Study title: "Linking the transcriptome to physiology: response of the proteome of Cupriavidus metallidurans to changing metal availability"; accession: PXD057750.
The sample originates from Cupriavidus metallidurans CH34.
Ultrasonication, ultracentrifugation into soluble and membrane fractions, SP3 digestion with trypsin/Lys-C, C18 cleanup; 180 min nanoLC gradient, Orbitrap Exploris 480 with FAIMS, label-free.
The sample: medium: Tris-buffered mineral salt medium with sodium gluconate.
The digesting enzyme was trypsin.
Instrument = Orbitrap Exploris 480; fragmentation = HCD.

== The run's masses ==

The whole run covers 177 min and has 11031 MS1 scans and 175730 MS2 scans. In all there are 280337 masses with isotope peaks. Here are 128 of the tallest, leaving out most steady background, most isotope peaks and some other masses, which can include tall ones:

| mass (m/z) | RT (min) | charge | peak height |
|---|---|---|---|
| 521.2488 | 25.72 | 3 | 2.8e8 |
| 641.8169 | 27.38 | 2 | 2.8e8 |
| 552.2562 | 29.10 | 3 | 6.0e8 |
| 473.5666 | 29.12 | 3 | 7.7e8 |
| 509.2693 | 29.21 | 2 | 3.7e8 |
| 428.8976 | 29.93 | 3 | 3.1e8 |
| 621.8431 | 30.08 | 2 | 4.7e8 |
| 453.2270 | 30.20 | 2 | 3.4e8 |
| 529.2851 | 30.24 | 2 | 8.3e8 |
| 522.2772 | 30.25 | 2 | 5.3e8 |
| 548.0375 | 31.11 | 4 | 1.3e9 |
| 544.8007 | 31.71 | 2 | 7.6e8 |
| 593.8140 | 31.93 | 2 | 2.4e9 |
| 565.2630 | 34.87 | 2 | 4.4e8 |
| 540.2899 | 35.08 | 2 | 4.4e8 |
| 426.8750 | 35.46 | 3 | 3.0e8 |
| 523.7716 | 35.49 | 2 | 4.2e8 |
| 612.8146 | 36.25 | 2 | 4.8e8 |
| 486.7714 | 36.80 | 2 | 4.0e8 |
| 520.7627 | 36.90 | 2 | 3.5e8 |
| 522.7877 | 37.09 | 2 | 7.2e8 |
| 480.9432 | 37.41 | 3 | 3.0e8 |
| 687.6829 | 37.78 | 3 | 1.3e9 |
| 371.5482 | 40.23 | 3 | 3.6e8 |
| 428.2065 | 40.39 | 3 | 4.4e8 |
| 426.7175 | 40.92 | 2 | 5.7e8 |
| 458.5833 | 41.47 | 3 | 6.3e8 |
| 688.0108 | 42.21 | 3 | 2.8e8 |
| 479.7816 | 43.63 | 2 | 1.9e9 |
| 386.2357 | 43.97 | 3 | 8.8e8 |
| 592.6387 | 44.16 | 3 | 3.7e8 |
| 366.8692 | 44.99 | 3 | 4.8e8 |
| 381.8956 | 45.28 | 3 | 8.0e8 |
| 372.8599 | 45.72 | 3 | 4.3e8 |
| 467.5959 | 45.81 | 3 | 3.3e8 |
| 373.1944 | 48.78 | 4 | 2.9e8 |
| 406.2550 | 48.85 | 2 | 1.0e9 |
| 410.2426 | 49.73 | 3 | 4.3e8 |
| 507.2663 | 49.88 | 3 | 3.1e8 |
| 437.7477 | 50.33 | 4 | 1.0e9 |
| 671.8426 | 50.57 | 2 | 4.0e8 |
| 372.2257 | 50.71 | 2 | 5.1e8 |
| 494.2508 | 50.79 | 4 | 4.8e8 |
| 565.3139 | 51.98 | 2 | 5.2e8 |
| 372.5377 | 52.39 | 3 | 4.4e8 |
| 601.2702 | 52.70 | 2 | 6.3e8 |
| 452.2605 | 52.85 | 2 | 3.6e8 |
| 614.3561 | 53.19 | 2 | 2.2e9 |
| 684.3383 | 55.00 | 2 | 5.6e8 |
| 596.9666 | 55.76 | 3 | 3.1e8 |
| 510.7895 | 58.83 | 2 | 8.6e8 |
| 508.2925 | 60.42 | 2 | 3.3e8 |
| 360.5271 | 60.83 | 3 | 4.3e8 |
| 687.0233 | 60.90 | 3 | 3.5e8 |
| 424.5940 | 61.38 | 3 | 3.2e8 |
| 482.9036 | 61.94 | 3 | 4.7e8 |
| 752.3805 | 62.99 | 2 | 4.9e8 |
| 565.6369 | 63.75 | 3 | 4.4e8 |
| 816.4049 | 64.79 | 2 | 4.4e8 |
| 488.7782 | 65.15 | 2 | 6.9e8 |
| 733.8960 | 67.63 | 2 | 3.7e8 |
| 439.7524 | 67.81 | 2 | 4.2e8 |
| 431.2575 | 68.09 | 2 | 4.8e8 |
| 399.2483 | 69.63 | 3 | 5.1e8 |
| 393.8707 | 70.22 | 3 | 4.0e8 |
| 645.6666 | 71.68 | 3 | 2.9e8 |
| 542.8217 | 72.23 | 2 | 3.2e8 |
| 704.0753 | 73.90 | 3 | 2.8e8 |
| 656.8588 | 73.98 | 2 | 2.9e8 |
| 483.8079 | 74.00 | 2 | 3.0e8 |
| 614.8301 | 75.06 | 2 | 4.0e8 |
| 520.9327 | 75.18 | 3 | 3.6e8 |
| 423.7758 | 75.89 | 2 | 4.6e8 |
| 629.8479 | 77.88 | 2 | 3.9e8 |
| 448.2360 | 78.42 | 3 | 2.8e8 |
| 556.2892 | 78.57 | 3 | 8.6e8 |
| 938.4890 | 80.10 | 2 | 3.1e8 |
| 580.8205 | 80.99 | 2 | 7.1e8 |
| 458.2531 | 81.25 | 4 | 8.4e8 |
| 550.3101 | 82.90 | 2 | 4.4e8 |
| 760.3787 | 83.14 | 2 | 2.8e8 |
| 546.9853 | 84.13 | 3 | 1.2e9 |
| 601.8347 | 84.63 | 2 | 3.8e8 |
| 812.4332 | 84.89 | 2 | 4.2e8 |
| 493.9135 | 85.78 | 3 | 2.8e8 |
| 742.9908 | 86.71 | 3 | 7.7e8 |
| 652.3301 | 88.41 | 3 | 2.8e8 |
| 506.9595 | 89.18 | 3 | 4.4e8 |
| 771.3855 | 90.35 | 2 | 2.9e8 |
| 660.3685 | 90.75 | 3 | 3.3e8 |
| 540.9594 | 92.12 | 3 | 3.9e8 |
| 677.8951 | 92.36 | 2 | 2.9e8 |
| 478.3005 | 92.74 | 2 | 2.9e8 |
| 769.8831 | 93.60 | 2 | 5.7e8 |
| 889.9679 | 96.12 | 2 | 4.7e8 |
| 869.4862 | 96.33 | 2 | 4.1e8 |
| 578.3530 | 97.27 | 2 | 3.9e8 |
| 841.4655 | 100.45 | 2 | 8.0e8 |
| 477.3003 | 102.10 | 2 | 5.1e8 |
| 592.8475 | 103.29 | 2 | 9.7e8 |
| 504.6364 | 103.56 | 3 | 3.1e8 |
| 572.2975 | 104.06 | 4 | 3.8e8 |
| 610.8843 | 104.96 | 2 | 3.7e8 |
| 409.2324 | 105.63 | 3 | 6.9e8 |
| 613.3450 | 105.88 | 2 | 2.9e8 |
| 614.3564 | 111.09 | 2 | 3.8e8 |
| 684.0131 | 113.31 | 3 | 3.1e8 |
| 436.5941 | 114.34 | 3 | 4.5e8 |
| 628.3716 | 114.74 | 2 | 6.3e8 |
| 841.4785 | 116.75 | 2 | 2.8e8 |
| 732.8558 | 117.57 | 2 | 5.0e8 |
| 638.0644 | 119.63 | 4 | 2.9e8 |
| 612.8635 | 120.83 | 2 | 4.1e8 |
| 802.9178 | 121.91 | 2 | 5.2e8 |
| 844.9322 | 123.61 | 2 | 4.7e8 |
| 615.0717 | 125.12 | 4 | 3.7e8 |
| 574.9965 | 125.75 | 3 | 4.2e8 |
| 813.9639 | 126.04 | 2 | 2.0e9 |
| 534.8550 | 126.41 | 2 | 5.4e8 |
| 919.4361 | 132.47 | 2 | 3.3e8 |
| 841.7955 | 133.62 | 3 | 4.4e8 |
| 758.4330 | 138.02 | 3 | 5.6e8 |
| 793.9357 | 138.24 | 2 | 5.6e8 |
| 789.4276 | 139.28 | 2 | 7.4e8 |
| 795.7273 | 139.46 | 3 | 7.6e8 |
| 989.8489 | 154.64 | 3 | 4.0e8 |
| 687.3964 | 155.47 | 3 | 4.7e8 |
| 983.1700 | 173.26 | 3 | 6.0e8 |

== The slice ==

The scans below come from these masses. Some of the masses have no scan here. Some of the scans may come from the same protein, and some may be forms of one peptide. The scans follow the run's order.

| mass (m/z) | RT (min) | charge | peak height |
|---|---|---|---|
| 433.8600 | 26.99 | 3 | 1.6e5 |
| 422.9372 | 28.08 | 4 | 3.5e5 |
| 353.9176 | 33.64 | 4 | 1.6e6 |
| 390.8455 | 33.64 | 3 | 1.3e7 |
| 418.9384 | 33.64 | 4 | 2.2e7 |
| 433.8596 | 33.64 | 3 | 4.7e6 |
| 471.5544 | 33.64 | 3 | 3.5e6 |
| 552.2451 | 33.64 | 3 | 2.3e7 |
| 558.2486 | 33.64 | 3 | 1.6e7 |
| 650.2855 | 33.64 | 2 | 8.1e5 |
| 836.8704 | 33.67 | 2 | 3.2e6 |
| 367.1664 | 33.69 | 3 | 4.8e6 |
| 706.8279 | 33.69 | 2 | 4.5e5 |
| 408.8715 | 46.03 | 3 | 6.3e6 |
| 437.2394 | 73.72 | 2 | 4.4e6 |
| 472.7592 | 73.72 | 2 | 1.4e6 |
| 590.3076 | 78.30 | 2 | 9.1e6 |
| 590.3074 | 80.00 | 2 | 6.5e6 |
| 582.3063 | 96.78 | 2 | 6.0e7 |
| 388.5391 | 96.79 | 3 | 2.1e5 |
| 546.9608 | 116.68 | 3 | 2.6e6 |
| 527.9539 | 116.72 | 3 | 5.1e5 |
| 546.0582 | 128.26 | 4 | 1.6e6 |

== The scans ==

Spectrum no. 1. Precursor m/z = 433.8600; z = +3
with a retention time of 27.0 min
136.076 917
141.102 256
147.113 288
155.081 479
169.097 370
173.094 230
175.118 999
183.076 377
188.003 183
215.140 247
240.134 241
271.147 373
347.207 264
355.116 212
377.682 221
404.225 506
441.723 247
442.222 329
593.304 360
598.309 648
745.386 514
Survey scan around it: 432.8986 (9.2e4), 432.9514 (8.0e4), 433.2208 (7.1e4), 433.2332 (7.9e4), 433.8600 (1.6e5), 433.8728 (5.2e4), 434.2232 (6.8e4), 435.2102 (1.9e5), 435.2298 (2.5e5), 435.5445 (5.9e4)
Candidates, best first: {"EAGC(+57.02)HFGHQTR": 0.99}
Fragment ions: 175.118: y1; 598.309: y5; 745.386: y6; 404.225: y3; 183.076: b2-H2O; 271.147: y4²⁺; 441.723: y7²⁺; 173.094: a2

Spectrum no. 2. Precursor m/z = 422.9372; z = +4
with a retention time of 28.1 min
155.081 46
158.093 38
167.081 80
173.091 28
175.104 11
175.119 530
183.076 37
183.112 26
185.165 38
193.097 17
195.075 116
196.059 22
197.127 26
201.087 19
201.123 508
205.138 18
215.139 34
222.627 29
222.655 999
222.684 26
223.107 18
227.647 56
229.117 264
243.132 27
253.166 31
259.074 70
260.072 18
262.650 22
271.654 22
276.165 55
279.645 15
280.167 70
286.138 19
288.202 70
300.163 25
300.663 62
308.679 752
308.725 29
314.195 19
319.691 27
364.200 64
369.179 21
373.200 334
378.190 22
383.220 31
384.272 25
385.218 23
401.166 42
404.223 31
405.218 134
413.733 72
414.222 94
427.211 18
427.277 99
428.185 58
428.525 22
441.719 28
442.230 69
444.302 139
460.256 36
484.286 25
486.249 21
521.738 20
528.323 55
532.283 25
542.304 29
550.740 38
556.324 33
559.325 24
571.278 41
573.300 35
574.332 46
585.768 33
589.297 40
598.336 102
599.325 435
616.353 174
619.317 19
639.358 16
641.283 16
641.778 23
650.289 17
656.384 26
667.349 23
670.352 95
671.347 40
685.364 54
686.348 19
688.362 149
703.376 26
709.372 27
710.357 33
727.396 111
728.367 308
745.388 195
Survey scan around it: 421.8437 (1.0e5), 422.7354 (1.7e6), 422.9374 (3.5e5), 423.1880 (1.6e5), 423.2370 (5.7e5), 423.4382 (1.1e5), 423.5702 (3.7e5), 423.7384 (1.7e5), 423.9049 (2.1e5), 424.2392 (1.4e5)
Relative to scan 1, the neutral mass is about 389.16 Da heavier. The peaks in common include scan 1's y1, y3, y6 and y7²⁺.
Candidates, best first: {"EM(+15.99)LEAGC(+57.02)HFGHQTR": 0.90}
Fragment ions: 175.119: y1; 745.388: y6; 259.074: b2-H2O; 276.165: y2; 158.093: y1-NH3; 585.768: y10²⁺; 404.223: y3; 441.719: y7²⁺; 641.778: y11-NH3²⁺; 521.738: y8²⁺; 650.289: y11²⁺; 641.283: y11-H2O²⁺

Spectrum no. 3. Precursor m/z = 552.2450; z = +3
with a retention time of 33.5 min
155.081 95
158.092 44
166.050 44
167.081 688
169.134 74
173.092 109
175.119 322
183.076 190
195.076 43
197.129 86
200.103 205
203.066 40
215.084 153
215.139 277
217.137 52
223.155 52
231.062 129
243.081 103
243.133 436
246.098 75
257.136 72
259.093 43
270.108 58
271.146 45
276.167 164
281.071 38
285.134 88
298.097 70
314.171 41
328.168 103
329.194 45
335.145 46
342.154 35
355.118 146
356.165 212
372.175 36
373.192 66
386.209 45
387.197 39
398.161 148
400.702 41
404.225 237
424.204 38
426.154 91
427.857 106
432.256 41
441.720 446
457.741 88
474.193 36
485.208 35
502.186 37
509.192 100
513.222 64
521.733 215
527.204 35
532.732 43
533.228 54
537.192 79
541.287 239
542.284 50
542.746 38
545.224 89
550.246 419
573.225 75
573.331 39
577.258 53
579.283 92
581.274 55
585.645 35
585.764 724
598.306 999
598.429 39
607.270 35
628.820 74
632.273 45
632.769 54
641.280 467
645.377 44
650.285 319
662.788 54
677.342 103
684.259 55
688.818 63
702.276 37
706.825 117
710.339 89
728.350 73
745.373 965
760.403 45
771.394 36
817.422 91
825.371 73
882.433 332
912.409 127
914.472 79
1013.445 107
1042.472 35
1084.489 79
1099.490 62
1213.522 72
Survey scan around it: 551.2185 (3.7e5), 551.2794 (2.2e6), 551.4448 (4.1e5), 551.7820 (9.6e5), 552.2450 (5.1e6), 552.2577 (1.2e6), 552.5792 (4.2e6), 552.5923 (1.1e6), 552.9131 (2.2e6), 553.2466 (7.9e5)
Relative to scan 2, the neutral mass is about 34.01 Da lighter. Shared peaks include that scan's y1, y2, y3, y6, y7²⁺, y8²⁺, y10²⁺ and y11²⁺.
Candidates, best first: {"(-18.01)-EMLEAGC(+57.02)HFGHQTR": 0.75, "another sequence or form": 0.25}
Fragment ions: 598.306: y5; 745.373: y6; 585.764: y10²⁺; 641.280: y11-H2O²⁺; 441.720: y7²⁺; 243.133: int LE; 550.246: y9²⁺; 882.433: y7; 175.119: y1; 650.285: y11²⁺; 215.139: int LE-CO; 541.287: y4; 404.225: y3; 521.733: y8²⁺; 356.165: b3; 276.167: y2; 215.084: a2; 355.118: int GC(+57.02)H; 706.825: y12²⁺; 328.168: a3; 243.081: b2; 426.154: int AGC(+57.02)H; 285.134: int HF; 728.350: y6-NH3; 298.097: int C(+57.02)H; 373.192: y6²⁺; 513.222: y8-NH3²⁺; 1099.490: y9; 581.274: y5-NH3; 577.258: y10-NH3²⁺; 271.146: y4²⁺; 158.092: y1-NH3; 314.171: int LEA; 387.197: y3-NH3; 502.186: int GC(+57.02)HF; 485.208: b4; 342.154: int HFG; 1042.472: y8

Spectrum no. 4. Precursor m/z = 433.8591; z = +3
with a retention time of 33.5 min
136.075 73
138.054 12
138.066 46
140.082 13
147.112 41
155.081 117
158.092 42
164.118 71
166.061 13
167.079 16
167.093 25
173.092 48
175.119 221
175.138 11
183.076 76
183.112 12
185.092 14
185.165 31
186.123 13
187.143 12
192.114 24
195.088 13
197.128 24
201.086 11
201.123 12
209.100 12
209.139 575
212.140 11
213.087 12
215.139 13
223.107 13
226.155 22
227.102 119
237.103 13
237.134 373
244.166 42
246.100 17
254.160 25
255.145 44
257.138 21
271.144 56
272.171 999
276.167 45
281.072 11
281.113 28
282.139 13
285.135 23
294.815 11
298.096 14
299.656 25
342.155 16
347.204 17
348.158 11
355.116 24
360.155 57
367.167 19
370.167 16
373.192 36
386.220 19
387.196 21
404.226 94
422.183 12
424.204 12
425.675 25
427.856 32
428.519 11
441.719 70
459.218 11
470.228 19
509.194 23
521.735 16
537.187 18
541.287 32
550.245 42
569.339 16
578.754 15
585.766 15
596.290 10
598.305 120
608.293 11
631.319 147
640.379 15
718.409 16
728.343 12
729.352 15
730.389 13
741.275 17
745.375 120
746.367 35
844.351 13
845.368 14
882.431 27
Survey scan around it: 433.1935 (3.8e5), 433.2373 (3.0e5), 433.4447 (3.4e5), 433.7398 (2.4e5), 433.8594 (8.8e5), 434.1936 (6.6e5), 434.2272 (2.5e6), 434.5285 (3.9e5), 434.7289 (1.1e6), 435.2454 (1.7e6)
The same precursor as scan 1, but 7 min later. The peaks in common include scan 1's y1, y3, y4²⁺, y5, y6 and y7²⁺.
Candidates, best first: {"EAGC(+57.02)HFGHQTR": 0.99}
Fragment ions: 175.119: y1; 745.375: y6; 598.305: y5; 404.226: y3; 183.076: b2-H2O; 441.719: y7²⁺; 271.144: y4²⁺; 173.092: a2; 276.167: y2; 158.092: y1-NH3; 550.245: y9²⁺; 373.192: y6²⁺; 541.287: y4; 427.856: precursor-H2O³⁺; 882.431: y7; 299.656: y5²⁺; 355.116: int GC(+57.02)H; 387.196: y3-NH3; 386.220: y3-H2O; 367.167: y9³⁺; 537.187: b5-H2O; 741.275: b7-H2O; 521.735: y8²⁺; 342.155: int HFG; 585.766: y10²⁺; 728.343: y6-NH3; 348.158: y8³⁺; 201.086: b2

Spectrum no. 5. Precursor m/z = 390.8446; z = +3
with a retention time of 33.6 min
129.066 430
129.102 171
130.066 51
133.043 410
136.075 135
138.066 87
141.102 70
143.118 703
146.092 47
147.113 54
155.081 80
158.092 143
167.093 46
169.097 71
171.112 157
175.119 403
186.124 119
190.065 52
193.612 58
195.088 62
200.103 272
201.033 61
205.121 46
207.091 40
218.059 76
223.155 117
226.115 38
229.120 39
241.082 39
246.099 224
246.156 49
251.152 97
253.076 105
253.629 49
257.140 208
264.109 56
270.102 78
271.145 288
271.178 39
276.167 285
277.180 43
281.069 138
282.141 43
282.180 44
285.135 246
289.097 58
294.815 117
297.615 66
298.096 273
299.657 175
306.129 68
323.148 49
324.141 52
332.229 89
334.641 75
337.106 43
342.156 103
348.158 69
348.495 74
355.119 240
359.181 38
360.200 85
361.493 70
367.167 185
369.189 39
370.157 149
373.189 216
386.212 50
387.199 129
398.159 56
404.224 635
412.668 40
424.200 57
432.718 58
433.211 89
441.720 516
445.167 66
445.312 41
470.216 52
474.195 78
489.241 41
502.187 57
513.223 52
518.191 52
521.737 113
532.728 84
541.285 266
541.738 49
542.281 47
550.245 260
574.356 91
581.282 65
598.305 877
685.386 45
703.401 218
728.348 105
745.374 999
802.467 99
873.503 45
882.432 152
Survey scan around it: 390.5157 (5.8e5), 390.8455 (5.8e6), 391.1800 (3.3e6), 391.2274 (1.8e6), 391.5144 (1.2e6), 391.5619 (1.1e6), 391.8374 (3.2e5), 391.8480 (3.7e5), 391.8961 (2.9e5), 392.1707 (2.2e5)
Relative to scan 4, the neutral mass is about 129.04 Da lighter. The two peak together, so the shorter may have broken off the longer in the ion source. Recurring here: that scan's y6, y6²⁺, y7, y7²⁺, y8²⁺, y8³⁺, y9²⁺ and y9³⁺.
Candidates, best first: {"AGC(+57.02)HFGHQTR": 0.99}
Fragment ions: 745.374: y6; 598.305: y5; 404.224: y3; 441.720: y7²⁺; 129.066: b2; 133.043: C(cam) immonium; 175.119: y1; 271.145: y4²⁺; 276.167: y2; 298.096: int C(+57.02)H; 541.285: y4; 550.245: y9²⁺; 285.135: int HF; 355.119: int GC(+57.02)H; 373.189: y6²⁺; 257.140: int HF-CO; 367.167: y9³⁺; 299.657: y5²⁺; 882.432: y7; 158.092: y1-NH3; 387.199: y3-NH3; 294.815: y7³⁺; 521.737: y8²⁺; 728.348: y6-NH3; 342.156: int HFG; 433.211: y7-NH3²⁺; 270.102: int C(+57.02)H-CO; 218.059: int GC(+57.02); 348.495: y8³⁺ iso1; 348.158: y8³⁺; 445.167: int C(+57.02)HF; 581.282: y5-NH3; 195.088: int GH; 289.097: b3; 432.718: y7-H2O²⁺; 193.612: y3-H2O²⁺; 502.187: int GC(+57.02)HF; 470.216: int FGHQ; 513.223: y8-NH3²⁺; 190.065: int GC(+57.02)-CO; 386.212: y3-H2O; 541.738: y9-NH3²⁺; 323.148: int GHQ; 167.093: int GH-CO

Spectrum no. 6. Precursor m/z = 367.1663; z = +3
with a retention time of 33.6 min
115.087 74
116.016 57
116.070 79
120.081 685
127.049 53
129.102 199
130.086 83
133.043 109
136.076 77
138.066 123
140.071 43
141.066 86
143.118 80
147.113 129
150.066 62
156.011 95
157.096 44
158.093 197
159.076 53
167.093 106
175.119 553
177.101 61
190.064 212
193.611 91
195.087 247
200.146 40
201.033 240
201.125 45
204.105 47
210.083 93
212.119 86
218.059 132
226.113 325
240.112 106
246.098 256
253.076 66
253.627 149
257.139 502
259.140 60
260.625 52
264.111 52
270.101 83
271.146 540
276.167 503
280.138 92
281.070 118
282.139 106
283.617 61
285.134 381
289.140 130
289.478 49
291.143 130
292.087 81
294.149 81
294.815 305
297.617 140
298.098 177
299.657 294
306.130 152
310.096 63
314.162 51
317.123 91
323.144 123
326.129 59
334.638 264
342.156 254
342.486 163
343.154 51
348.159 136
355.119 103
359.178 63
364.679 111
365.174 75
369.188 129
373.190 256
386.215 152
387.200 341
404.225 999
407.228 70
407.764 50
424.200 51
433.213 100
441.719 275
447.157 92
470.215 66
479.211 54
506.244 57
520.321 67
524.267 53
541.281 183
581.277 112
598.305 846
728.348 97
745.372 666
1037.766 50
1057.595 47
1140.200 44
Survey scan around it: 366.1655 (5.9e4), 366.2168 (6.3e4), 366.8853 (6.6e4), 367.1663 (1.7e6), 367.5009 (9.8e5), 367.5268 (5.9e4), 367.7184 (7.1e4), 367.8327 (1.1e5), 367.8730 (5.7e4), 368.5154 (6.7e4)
Relative to scan 5, the neutral mass is about 71.03 Da lighter. Recurring here: that scan's y4²⁺, y5, y5²⁺, y6, y6²⁺, y7²⁺, y7³⁺ and y8³⁺. Moved by the same mass: scan 5's b3 to 218.059 (b2 here).
Candidates, best first: {"GC(+57.02)HFGHQTR": 0.99}
Fragment ions: 404.225: y3; 598.305: y5; 120.081: F immonium; 745.372: y6; 175.119: y1; 271.146: y4²⁺; 276.167: y2; 257.139: int HF-CO; 285.134: int HF; 387.200: y3-NH3; 294.815: y7³⁺; 299.657: y5²⁺; 441.719: y7²⁺; 373.190: y6²⁺; 342.156: int HFG; 195.087: int GH; 190.064: a2; 158.093: y1-NH3; 541.281: y4; 298.098: int C(+57.02)H; 386.215: y3-H2O; 348.159: y8³⁺; 218.059: b2; 291.143: y5-NH3²⁺; 323.144: int GHQ; 581.277: y5-NH3; 364.679: y6-NH3²⁺; 133.043: C(cam) immonium; 167.093: int GH-CO; 355.119: b3; 728.348: y6-NH3; 193.611: y3-H2O²⁺; 270.101: int C(+57.02)H-CO; 470.215: int FGHQ; 259.140: y2-NH3

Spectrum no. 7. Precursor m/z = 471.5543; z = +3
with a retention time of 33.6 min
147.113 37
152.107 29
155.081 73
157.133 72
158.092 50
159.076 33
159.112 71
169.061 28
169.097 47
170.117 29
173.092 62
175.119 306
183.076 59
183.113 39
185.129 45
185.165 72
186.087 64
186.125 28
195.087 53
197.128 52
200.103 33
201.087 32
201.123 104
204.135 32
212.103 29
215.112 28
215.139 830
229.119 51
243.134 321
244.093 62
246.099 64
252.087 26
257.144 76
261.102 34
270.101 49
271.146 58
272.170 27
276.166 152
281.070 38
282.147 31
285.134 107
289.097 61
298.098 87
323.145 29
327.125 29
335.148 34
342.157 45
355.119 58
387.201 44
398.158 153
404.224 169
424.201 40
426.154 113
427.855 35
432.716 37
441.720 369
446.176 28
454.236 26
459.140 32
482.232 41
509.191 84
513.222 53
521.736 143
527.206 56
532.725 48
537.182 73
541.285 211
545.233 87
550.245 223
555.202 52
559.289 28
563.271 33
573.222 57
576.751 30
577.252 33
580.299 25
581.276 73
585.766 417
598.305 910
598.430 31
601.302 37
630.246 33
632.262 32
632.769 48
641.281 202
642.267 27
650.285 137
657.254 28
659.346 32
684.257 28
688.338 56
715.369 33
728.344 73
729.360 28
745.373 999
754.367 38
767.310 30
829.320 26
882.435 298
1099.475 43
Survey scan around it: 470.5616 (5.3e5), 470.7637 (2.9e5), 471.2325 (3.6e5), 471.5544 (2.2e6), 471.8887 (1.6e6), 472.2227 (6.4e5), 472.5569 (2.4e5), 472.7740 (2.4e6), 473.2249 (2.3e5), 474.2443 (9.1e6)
Against scan 1, the neutral mass is about 113.08 Da heavier. Recurring here: scan 1's y1, y3, y4²⁺, y5, y6 and y7²⁺.
Candidates, best first: {"LEAGC(+57.02)HFGHQTR": 0.99}
Fragment ions: 745.373: y6; 598.305: y5; 215.139: a2; 585.766: y10²⁺; 441.720: y7²⁺; 243.134: b2; 175.119: y1; 882.435: y7; 550.245: y9²⁺; 541.285: y4; 641.281: y11-H2O²⁺; 404.224: y3; 276.166: y2; 521.736: y8²⁺; 650.285: y11²⁺; 426.154: int AGC(+57.02)H; 285.134: int HF; 298.098: int C(+57.02)H; 581.276: y5-NH3; 728.344: y6-NH3; 173.092: int EA-CO; 289.097: int AGC(+57.02); 183.076: int EA-H2O; 355.119: int GC(+57.02)H; 271.146: y4²⁺; 195.087: int GH; 158.092: y1-NH3; 270.101: int C(+57.02)H-CO; 342.157: int HFG; 387.201: y3-NH3; 1099.475: y9; 432.716: y7-H2O²⁺; 577.252: y10-NH3²⁺; 201.087: int EA; 323.145: int GHQ; 580.299: y5-H2O

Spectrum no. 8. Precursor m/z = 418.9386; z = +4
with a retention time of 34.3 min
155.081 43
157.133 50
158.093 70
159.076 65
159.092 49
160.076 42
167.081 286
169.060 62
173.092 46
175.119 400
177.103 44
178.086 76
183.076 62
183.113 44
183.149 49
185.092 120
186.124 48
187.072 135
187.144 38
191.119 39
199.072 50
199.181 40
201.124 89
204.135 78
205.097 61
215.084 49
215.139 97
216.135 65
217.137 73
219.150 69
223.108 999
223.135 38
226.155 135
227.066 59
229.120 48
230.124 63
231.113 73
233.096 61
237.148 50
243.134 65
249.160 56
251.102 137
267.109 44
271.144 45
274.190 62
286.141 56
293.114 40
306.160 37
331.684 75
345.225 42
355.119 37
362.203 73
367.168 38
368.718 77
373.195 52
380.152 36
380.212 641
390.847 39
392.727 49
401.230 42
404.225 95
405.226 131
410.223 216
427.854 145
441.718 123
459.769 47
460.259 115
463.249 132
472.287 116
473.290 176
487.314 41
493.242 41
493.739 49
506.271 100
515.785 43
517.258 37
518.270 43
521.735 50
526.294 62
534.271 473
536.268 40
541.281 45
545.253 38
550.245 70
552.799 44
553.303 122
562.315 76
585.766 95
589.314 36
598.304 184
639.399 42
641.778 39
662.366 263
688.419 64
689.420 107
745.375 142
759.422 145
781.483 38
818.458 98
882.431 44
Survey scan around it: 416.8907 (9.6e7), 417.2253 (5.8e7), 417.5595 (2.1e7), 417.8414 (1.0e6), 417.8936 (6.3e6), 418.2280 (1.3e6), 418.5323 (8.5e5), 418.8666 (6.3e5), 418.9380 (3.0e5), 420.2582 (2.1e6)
Compared with scan 2, the neutral mass is about 15.99 Da lighter. Recurring here: that scan's y1, y3, y6, y7²⁺, y8²⁺ and y10²⁺.
Candidates, best first: {"EMLEAGC(+57.02)HFGHQTR": 0.99}
Fragment ions: 175.119: y1; 598.304: y5; 745.375: y6; 441.718: y7²⁺; 585.766: y10²⁺; 404.225: y3; 158.093: y1-NH3; 550.245: y9²⁺; 233.096: a2; 373.195: y6²⁺; 521.735: y8²⁺; 541.281: y4; 271.144: y4²⁺; 882.431: y7; 390.847: y10³⁺; 641.778: y11-NH3²⁺; 367.168: y9³⁺
Likely also present: SYEDPKEVMR (3+), giving 251.102: b2; 306.160: y2; 405.226: y3; 534.271: y4; 662.366: y5; 759.422: y6

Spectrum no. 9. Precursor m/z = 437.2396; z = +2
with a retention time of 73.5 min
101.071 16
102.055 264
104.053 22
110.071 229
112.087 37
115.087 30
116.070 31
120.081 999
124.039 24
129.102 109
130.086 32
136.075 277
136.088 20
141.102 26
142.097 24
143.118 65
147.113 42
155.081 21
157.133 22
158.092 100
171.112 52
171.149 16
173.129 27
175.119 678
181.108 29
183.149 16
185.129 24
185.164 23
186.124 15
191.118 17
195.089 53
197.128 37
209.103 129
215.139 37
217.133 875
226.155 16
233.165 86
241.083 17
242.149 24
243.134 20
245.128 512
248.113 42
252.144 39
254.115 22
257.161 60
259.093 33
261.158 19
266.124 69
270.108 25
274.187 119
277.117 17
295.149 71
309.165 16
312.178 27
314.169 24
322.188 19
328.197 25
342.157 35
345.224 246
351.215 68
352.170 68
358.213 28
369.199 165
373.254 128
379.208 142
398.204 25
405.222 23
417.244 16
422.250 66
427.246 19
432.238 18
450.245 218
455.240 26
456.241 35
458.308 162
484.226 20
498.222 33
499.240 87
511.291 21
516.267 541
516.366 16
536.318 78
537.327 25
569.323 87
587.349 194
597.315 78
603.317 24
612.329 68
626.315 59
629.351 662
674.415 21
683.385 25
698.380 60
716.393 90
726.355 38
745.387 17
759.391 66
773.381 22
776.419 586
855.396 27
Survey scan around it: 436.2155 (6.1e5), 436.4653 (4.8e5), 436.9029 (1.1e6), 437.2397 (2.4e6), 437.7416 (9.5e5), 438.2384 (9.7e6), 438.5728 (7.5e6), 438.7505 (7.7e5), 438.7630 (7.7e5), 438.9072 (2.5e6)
Candidates, best first: {"PFIFGHR": 0.99}
Fragment ions: 120.081: F immonium; 217.133: a2; 175.119: y1; 629.351: y5; 776.419: y6; 516.267: y4; 245.128: b2; 110.071: H immonium; 369.199: y3; 158.092: y1-NH3; 499.240: y4-NH3; 233.165: int FI-CO; 295.149: y2-NH3; 612.329: y5-NH3; 352.170: y3-NH3; 759.391: y6-NH3; 195.089: int GH; 112.087: R-NH3 immonium; 342.157: int FGH; 358.213: b3; 312.178: y2; 455.240: int IFGH; 261.158: int FI

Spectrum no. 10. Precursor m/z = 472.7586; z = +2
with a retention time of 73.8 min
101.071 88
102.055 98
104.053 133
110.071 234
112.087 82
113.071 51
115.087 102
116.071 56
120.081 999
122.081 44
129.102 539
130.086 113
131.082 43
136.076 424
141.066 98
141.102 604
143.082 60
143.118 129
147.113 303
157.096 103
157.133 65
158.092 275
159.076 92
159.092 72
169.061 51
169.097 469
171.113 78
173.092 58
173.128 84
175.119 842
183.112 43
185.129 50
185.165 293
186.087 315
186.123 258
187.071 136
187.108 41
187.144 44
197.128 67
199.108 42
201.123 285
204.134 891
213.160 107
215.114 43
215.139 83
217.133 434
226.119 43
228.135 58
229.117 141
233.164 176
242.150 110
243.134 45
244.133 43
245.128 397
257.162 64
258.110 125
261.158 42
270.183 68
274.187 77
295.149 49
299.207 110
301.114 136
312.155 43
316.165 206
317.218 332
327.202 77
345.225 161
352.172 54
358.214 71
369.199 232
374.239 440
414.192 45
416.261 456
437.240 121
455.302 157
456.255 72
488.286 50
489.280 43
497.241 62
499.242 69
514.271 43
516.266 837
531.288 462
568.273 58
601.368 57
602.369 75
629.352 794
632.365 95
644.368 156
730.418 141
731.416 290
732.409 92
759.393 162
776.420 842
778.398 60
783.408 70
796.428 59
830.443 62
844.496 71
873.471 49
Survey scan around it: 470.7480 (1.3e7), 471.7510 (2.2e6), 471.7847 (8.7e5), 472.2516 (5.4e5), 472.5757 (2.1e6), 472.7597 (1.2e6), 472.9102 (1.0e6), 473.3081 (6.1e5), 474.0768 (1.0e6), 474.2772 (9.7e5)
Relative to scan 9, the neutral mass is about 71.04 Da heavier. The two peak together, so the shorter may have broken off the longer in the ion source. Recurring here: that scan's y1, y3, y4, y5 and y6. Shifted by that mass: scan 9's b2 to 316.165 (b3 here).
Candidates, best first: {"APFIFGHR": 0.99}
Fragment ions: 120.081: F immonium; 175.119: y1; 776.420: y6; 516.266: y4; 629.352: y5; 141.102: a2; 169.097: b2; 158.092: y1-NH3; 110.071: H immonium; 369.199: y3; 316.165: b3; 759.393: y6-NH3; 437.240: y7²⁺; 112.087: R-NH3 immonium; 358.214: int PFI; 499.242: y4-NH3; 352.172: y3-NH3; 873.471: y7; 295.149: y2-NH3

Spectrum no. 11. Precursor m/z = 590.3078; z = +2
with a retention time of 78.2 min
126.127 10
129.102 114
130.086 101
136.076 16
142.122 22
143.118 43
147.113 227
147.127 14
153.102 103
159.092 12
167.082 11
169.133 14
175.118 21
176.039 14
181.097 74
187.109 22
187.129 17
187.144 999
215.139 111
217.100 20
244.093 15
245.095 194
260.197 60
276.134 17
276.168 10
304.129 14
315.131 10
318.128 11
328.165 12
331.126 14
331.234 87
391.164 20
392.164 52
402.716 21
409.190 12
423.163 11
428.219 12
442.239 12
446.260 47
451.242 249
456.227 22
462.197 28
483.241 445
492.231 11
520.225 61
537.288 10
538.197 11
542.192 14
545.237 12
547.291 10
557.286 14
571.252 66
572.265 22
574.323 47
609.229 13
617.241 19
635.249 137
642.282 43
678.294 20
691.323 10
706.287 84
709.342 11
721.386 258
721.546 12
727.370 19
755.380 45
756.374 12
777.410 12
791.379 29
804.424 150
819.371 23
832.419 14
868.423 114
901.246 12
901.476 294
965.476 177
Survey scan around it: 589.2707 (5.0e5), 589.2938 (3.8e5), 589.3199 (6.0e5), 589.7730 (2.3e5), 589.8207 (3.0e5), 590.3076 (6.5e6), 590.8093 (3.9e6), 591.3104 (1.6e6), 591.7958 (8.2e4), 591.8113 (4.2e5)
Candidates, best first: {"TLPM(+15.99)FQDALK": 0.99}
Fragment ions: 187.144: a2; 483.241: y8²⁺; 901.476: y8-CH4SO; 721.386: y6; 451.242: y8-CH4SO²⁺; 147.113: y1; 245.095: int PM(+15.99); 965.476: y8; 804.424: y7-CH4SO; 635.249: int PM(+15.99)FQD; 129.102: y1-H2O; 868.423: y7; 215.139: b2; 130.086: y1-NH3; 331.234: y3; 706.287: int PM(+15.99)FQDA; 520.225: int PM(+15.99)FQ; 260.197: y2; 392.164: int PM(+15.99)F; 574.323: y5; 446.260: y4; 462.197: int FQDA; 217.100: int PM(+15.99)-CO; 391.164: int FQD; 276.134: int FQ; 244.093: int QD; 538.197: int M(+15.99)FQD; 315.131: int QDA

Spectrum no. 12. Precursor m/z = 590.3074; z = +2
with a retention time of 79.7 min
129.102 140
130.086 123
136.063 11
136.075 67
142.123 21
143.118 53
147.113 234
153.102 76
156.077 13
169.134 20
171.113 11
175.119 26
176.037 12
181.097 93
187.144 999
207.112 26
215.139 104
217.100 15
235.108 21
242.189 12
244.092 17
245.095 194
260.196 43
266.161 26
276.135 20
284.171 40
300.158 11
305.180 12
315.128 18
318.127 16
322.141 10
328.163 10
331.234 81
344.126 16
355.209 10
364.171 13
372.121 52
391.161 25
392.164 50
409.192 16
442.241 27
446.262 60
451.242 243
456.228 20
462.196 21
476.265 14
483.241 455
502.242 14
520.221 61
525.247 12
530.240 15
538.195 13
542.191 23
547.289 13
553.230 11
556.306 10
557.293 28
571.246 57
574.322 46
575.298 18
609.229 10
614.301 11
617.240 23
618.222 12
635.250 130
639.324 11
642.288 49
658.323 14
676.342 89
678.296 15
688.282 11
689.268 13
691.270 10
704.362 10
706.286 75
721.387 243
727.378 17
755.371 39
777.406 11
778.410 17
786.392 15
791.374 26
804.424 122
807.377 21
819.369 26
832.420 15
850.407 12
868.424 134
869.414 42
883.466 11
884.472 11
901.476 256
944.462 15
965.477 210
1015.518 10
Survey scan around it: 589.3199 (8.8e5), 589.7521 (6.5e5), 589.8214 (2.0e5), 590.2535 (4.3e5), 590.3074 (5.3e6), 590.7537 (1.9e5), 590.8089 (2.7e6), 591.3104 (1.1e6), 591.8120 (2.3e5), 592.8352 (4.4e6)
The same precursor as scan 11. Shared peaks include that scan's y2, y3, y4, y5, y6, y7, y8 and y8²⁺.
Candidates, best first: {"TLPM(+15.99)FQDALK": 0.99}
Fragment ions: 187.144: a2; 483.241: y8²⁺; 901.476: y8-CH4SO; 451.242: y8-CH4SO²⁺; 721.387: y6; 147.113: y1; 965.477: y8; 245.095: int PM(+15.99); 129.102: y1-H2O; 868.424: y7; 635.250: int PM(+15.99)FQD; 130.086: y1-NH3; 804.424: y7-CH4SO; 215.139: b2; 331.234: y3; 706.286: int PM(+15.99)FQDA; 520.221: int PM(+15.99)FQ; 446.262: y4; 392.164: int PM(+15.99)F; 574.322: y5; 260.196: y2; 557.293: y5-NH3; 391.161: int FQD; 462.196: int FQDA; 276.135: int FQ; 315.128: int QDA; 244.092: int QD; 217.100: int PM(+15.99)-CO; 538.195: int M(+15.99)FQD; 850.407: y7-H2O; 300.158: int DAL; 556.306: y5-H2O; 704.362: y6-NH3
Likely also present: YASAFYGPFR (2+), giving 175.119: y1; 235.108: b2; 322.141: b3; 476.265: y4; 639.324: y5; 786.392: y6; 944.462: y8

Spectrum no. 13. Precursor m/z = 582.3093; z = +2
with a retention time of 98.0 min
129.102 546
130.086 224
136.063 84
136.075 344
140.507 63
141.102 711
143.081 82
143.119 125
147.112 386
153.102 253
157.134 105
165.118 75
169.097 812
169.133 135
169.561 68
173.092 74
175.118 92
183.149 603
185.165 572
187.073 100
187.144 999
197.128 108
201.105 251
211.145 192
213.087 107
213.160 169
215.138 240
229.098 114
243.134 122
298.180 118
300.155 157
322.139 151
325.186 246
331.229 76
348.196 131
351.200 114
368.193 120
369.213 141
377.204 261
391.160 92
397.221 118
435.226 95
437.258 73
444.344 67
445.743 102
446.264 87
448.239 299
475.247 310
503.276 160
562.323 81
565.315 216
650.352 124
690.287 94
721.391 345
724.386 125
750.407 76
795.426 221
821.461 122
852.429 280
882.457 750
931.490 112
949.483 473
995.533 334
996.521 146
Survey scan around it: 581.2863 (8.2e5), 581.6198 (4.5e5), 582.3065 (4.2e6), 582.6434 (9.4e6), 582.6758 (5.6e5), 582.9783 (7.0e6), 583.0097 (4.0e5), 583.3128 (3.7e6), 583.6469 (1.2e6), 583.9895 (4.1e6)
Against scan 12, the neutral mass is about 16.00 Da lighter. The peaks in common include scan 12's b2, y1, y3, y4 and y6. Moved by the same mass, divided by the ion's charge: that scan's y7 to 852.429, y8 to 949.483, y8²⁺ to 475.247.
Candidates, best first: {"TLPMFQDALK": 0.99}
Fragment ions: 187.144: a2; 129.102: y1-H2O; 949.483: y8; 147.112: y1; 721.391: y6; 475.247: y8²⁺; 852.429: y7; 215.138: b2; 130.086: y1-NH3; 300.155: int DAL; 197.128: b2-H2O; 391.160: int FQD; 446.264: y4; 331.229: y3

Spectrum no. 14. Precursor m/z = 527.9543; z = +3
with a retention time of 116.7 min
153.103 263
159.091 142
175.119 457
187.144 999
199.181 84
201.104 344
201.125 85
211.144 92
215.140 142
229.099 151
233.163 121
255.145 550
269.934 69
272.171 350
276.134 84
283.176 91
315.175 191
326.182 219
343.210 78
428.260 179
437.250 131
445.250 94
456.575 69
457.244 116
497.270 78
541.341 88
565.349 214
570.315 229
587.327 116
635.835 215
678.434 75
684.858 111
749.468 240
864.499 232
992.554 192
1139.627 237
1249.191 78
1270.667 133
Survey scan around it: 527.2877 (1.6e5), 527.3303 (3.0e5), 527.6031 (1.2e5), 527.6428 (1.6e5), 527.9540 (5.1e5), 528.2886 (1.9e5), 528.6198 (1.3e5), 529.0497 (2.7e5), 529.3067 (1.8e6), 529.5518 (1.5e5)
Against scan 13, the neutral mass is about 418.24 Da heavier. The peaks in common include that scan's b2. Moved by the same mass: scan 13's y1 to 565.349 (y4 here), y3 to 749.468 (y6 here), y4 to 864.499 (y7 here), y6 to 1139.627 (y9 here), y7 to 1270.667 (y10 here).
Candidates, best first: {"TLPMFQDALKYVR": 0.99}
Fragment ions: 187.144: a2; 175.119: y1; 201.104: int PM-CO; 749.468: y6; 1139.627: y9; 864.499: y7; 570.315: y9²⁺; 635.835: y10²⁺; 565.349: y4; 992.554: y8; 229.099: int PM; 215.140: b2; 1270.667: y10; 437.250: y3; 211.144: int LP; 283.176: y4²⁺; 276.134: int FQ; 678.434: y5; 456.575: y11³⁺

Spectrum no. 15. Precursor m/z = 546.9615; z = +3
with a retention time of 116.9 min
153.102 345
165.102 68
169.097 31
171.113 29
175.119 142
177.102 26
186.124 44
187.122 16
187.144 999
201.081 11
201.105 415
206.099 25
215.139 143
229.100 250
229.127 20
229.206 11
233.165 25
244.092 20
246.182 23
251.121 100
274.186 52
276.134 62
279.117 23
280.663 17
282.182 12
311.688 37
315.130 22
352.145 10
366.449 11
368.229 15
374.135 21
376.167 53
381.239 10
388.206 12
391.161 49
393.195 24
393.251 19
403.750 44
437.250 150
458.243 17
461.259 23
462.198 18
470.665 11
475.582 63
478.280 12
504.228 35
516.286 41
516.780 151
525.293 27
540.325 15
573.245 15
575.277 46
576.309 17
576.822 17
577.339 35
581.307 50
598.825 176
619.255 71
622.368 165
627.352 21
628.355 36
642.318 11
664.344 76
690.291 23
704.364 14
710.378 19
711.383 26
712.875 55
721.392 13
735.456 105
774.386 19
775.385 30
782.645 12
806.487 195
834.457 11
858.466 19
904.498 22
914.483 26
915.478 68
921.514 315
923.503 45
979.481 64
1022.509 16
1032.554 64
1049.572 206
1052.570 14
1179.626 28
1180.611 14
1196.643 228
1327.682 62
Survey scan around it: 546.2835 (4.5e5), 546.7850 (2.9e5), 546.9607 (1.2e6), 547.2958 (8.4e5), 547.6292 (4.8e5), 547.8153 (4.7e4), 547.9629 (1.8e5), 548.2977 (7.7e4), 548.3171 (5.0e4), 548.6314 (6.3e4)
Compared with scan 14, this peptide measures about 57.02 Da heavier. Shared peaks include scan 14's b2, y1 and y3. Moved by the same mass, divided by the ion's charge: scan 14's y4 to 622.368, y4²⁺ to 311.688, y5 to 735.456, y6 to 806.487, y7 to 921.514.
Candidates, best first: {"TLPMFQDALK(+57.02)YVR": 0.90}
Fragment ions: 187.144: a2; 201.105: int PM-CO; 921.514: y7; 229.100: int PM; 1196.643: y9; 1049.572: y8; 806.487: y6; 598.825: y9²⁺; 622.368: y4; 516.780: y8-NH3²⁺; 437.250: y3; 215.139: b2; 175.119: y1; 735.456: y5; 251.121: int MF-CO; 664.344: y10²⁺; 619.255: int PMFQD; 1032.554: y8-NH3; 475.582: y11³⁺; 1327.682: y10; 276.134: int FQ; 712.875: y11²⁺; 376.167: int PMF; 274.186: y2; 391.161: int FQD; 403.750: y6²⁺; 516.286: y8-H2O²⁺; 311.688: y4²⁺; 504.228: int PMFQ; 1179.626: y9-NH3; 525.293: y8²⁺; 279.117: int MF; 461.259: y7²⁺; 690.291: int PMFQDA; 315.130: int QDA; 904.498: y7-NH3; 244.092: int QD; 462.198: int FQDA; 368.229: y5²⁺; 704.364: y11-NH3²⁺

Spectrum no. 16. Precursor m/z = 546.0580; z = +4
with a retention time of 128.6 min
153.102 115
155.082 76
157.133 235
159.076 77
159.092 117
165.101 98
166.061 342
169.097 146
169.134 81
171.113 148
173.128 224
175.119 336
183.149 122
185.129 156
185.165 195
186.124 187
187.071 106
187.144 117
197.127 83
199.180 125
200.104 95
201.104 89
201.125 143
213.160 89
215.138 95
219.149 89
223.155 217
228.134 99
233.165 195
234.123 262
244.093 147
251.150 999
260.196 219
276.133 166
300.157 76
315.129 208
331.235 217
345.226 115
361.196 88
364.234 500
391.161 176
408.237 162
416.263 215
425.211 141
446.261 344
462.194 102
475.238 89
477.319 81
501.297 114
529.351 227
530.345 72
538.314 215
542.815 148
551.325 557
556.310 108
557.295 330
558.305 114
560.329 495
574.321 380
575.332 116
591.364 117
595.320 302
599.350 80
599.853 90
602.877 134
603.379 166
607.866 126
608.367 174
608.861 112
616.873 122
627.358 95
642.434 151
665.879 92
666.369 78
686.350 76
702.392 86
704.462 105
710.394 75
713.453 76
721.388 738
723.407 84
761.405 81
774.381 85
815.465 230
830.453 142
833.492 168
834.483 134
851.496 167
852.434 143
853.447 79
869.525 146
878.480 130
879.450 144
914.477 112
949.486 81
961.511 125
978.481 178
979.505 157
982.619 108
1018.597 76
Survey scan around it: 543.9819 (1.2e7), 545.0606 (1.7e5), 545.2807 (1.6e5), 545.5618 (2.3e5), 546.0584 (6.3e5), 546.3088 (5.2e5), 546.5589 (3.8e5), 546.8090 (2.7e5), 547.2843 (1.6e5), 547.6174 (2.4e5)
Against scan 13, the neutral mass is about 1017.60 Da heavier. Recurring here: scan 13's y3, y4, y6, y7, y8 and y8²⁺.
Candidates, best first: {"IHIINLEK(+57.02)TLPMFQDALK": 0.75, "another sequence or form": 0.25}
Fragment ions: 251.150: b2; 721.388: y6; 551.325: b9-H2O²⁺; 364.234: b3; 560.329: b9²⁺; 574.321: y5; 446.261: y4; 557.295: y5-NH3; 157.133: int AL-CO; 815.465: b7-H2O; 260.196: y2; 331.235: y3; 223.155: a2; 315.129: int QDA; 391.161: int FQD; 608.367: b10-NH3²⁺; 833.492: b7; 276.133: int FQ; 408.237: b7-H2O²⁺; 185.129: int AL; 244.093: int QD; 852.434: y7; 607.866: b10-H2O²⁺; 961.511: b16²⁺; 616.873: b10²⁺; 591.364: b5; 187.144: int TL-CO; 501.297: b8-NH3²⁺; 556.310: y5-H2O; 187.071: int DA; 228.134: int IN; 215.138: int TL; 475.238: y8²⁺; 361.196: y6²⁺; 197.127: int TL-H2O; 477.319: b4; 949.486: y8; 159.076: int DA-CO; 1018.597: b8; 300.157: int DAL

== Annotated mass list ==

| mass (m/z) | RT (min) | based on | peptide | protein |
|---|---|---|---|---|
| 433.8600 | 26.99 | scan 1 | EAGC(+57.02)HFGHQTR | rpsB |
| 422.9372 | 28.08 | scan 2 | EM(+15.99)LEAGC(+57.02)HFGHQTR | rpsB |
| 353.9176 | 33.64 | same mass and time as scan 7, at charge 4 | LEAGC(+57.02)HFGHQTR | rpsB |
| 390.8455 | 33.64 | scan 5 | AGC(+57.02)HFGHQTR | rpsB |
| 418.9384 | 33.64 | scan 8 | EMLEAGC(+57.02)HFGHQTR | rpsB |
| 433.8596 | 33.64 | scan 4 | EAGC(+57.02)HFGHQTR | rpsB |
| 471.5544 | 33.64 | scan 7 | LEAGC(+57.02)HFGHQTR | rpsB |
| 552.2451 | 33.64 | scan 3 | (-18.01)-EMLEAGC(+57.02)HFGHQTR (uncertain) | rpsB, if the peptide is right |
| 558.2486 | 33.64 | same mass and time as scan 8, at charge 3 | EMLEAGC(+57.02)HFGHQTR | rpsB |
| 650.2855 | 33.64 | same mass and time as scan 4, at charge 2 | EAGC(+57.02)HFGHQTR | rpsB |
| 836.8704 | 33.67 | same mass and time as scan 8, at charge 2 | EMLEAGC(+57.02)HFGHQTR | rpsB |
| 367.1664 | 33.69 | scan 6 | GC(+57.02)HFGHQTR | rpsB |
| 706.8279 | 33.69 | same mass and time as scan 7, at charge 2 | LEAGC(+57.02)HFGHQTR | rpsB |
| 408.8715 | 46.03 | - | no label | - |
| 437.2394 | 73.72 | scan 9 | PFIFGHR | rpsB |
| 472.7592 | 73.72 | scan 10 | APFIFGHR | rpsB |
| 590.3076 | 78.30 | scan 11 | TLPM(+15.99)FQDALK | rpsB |
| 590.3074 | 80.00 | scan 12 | TLPM(+15.99)FQDALK | rpsB |
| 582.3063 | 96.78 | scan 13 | TLPMFQDALK | rpsB |
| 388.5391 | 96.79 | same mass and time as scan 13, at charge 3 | TLPMFQDALK | rpsB |
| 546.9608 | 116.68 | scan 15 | TLPMFQDALK(+57.02)YVR | rpsB |
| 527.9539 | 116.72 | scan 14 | TLPMFQDALKYVR | rpsB |
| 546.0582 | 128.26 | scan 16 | IHIINLEK(+57.02)TLPMFQDALK (uncertain) | rpsB, if the peptide is right |

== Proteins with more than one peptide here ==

- Scans 1, 2, 4, 5, 6, 7, 8, 9, 10, 11, 12, 13, 14 and 15: 9 peptides of Small ribosomal subunit protein uS2 (rpsB, Q1LNF8). These scans cover residues 7-20, 27-34 and 45-57 of its 247 residues. Scans 3 and 16 may belong here too.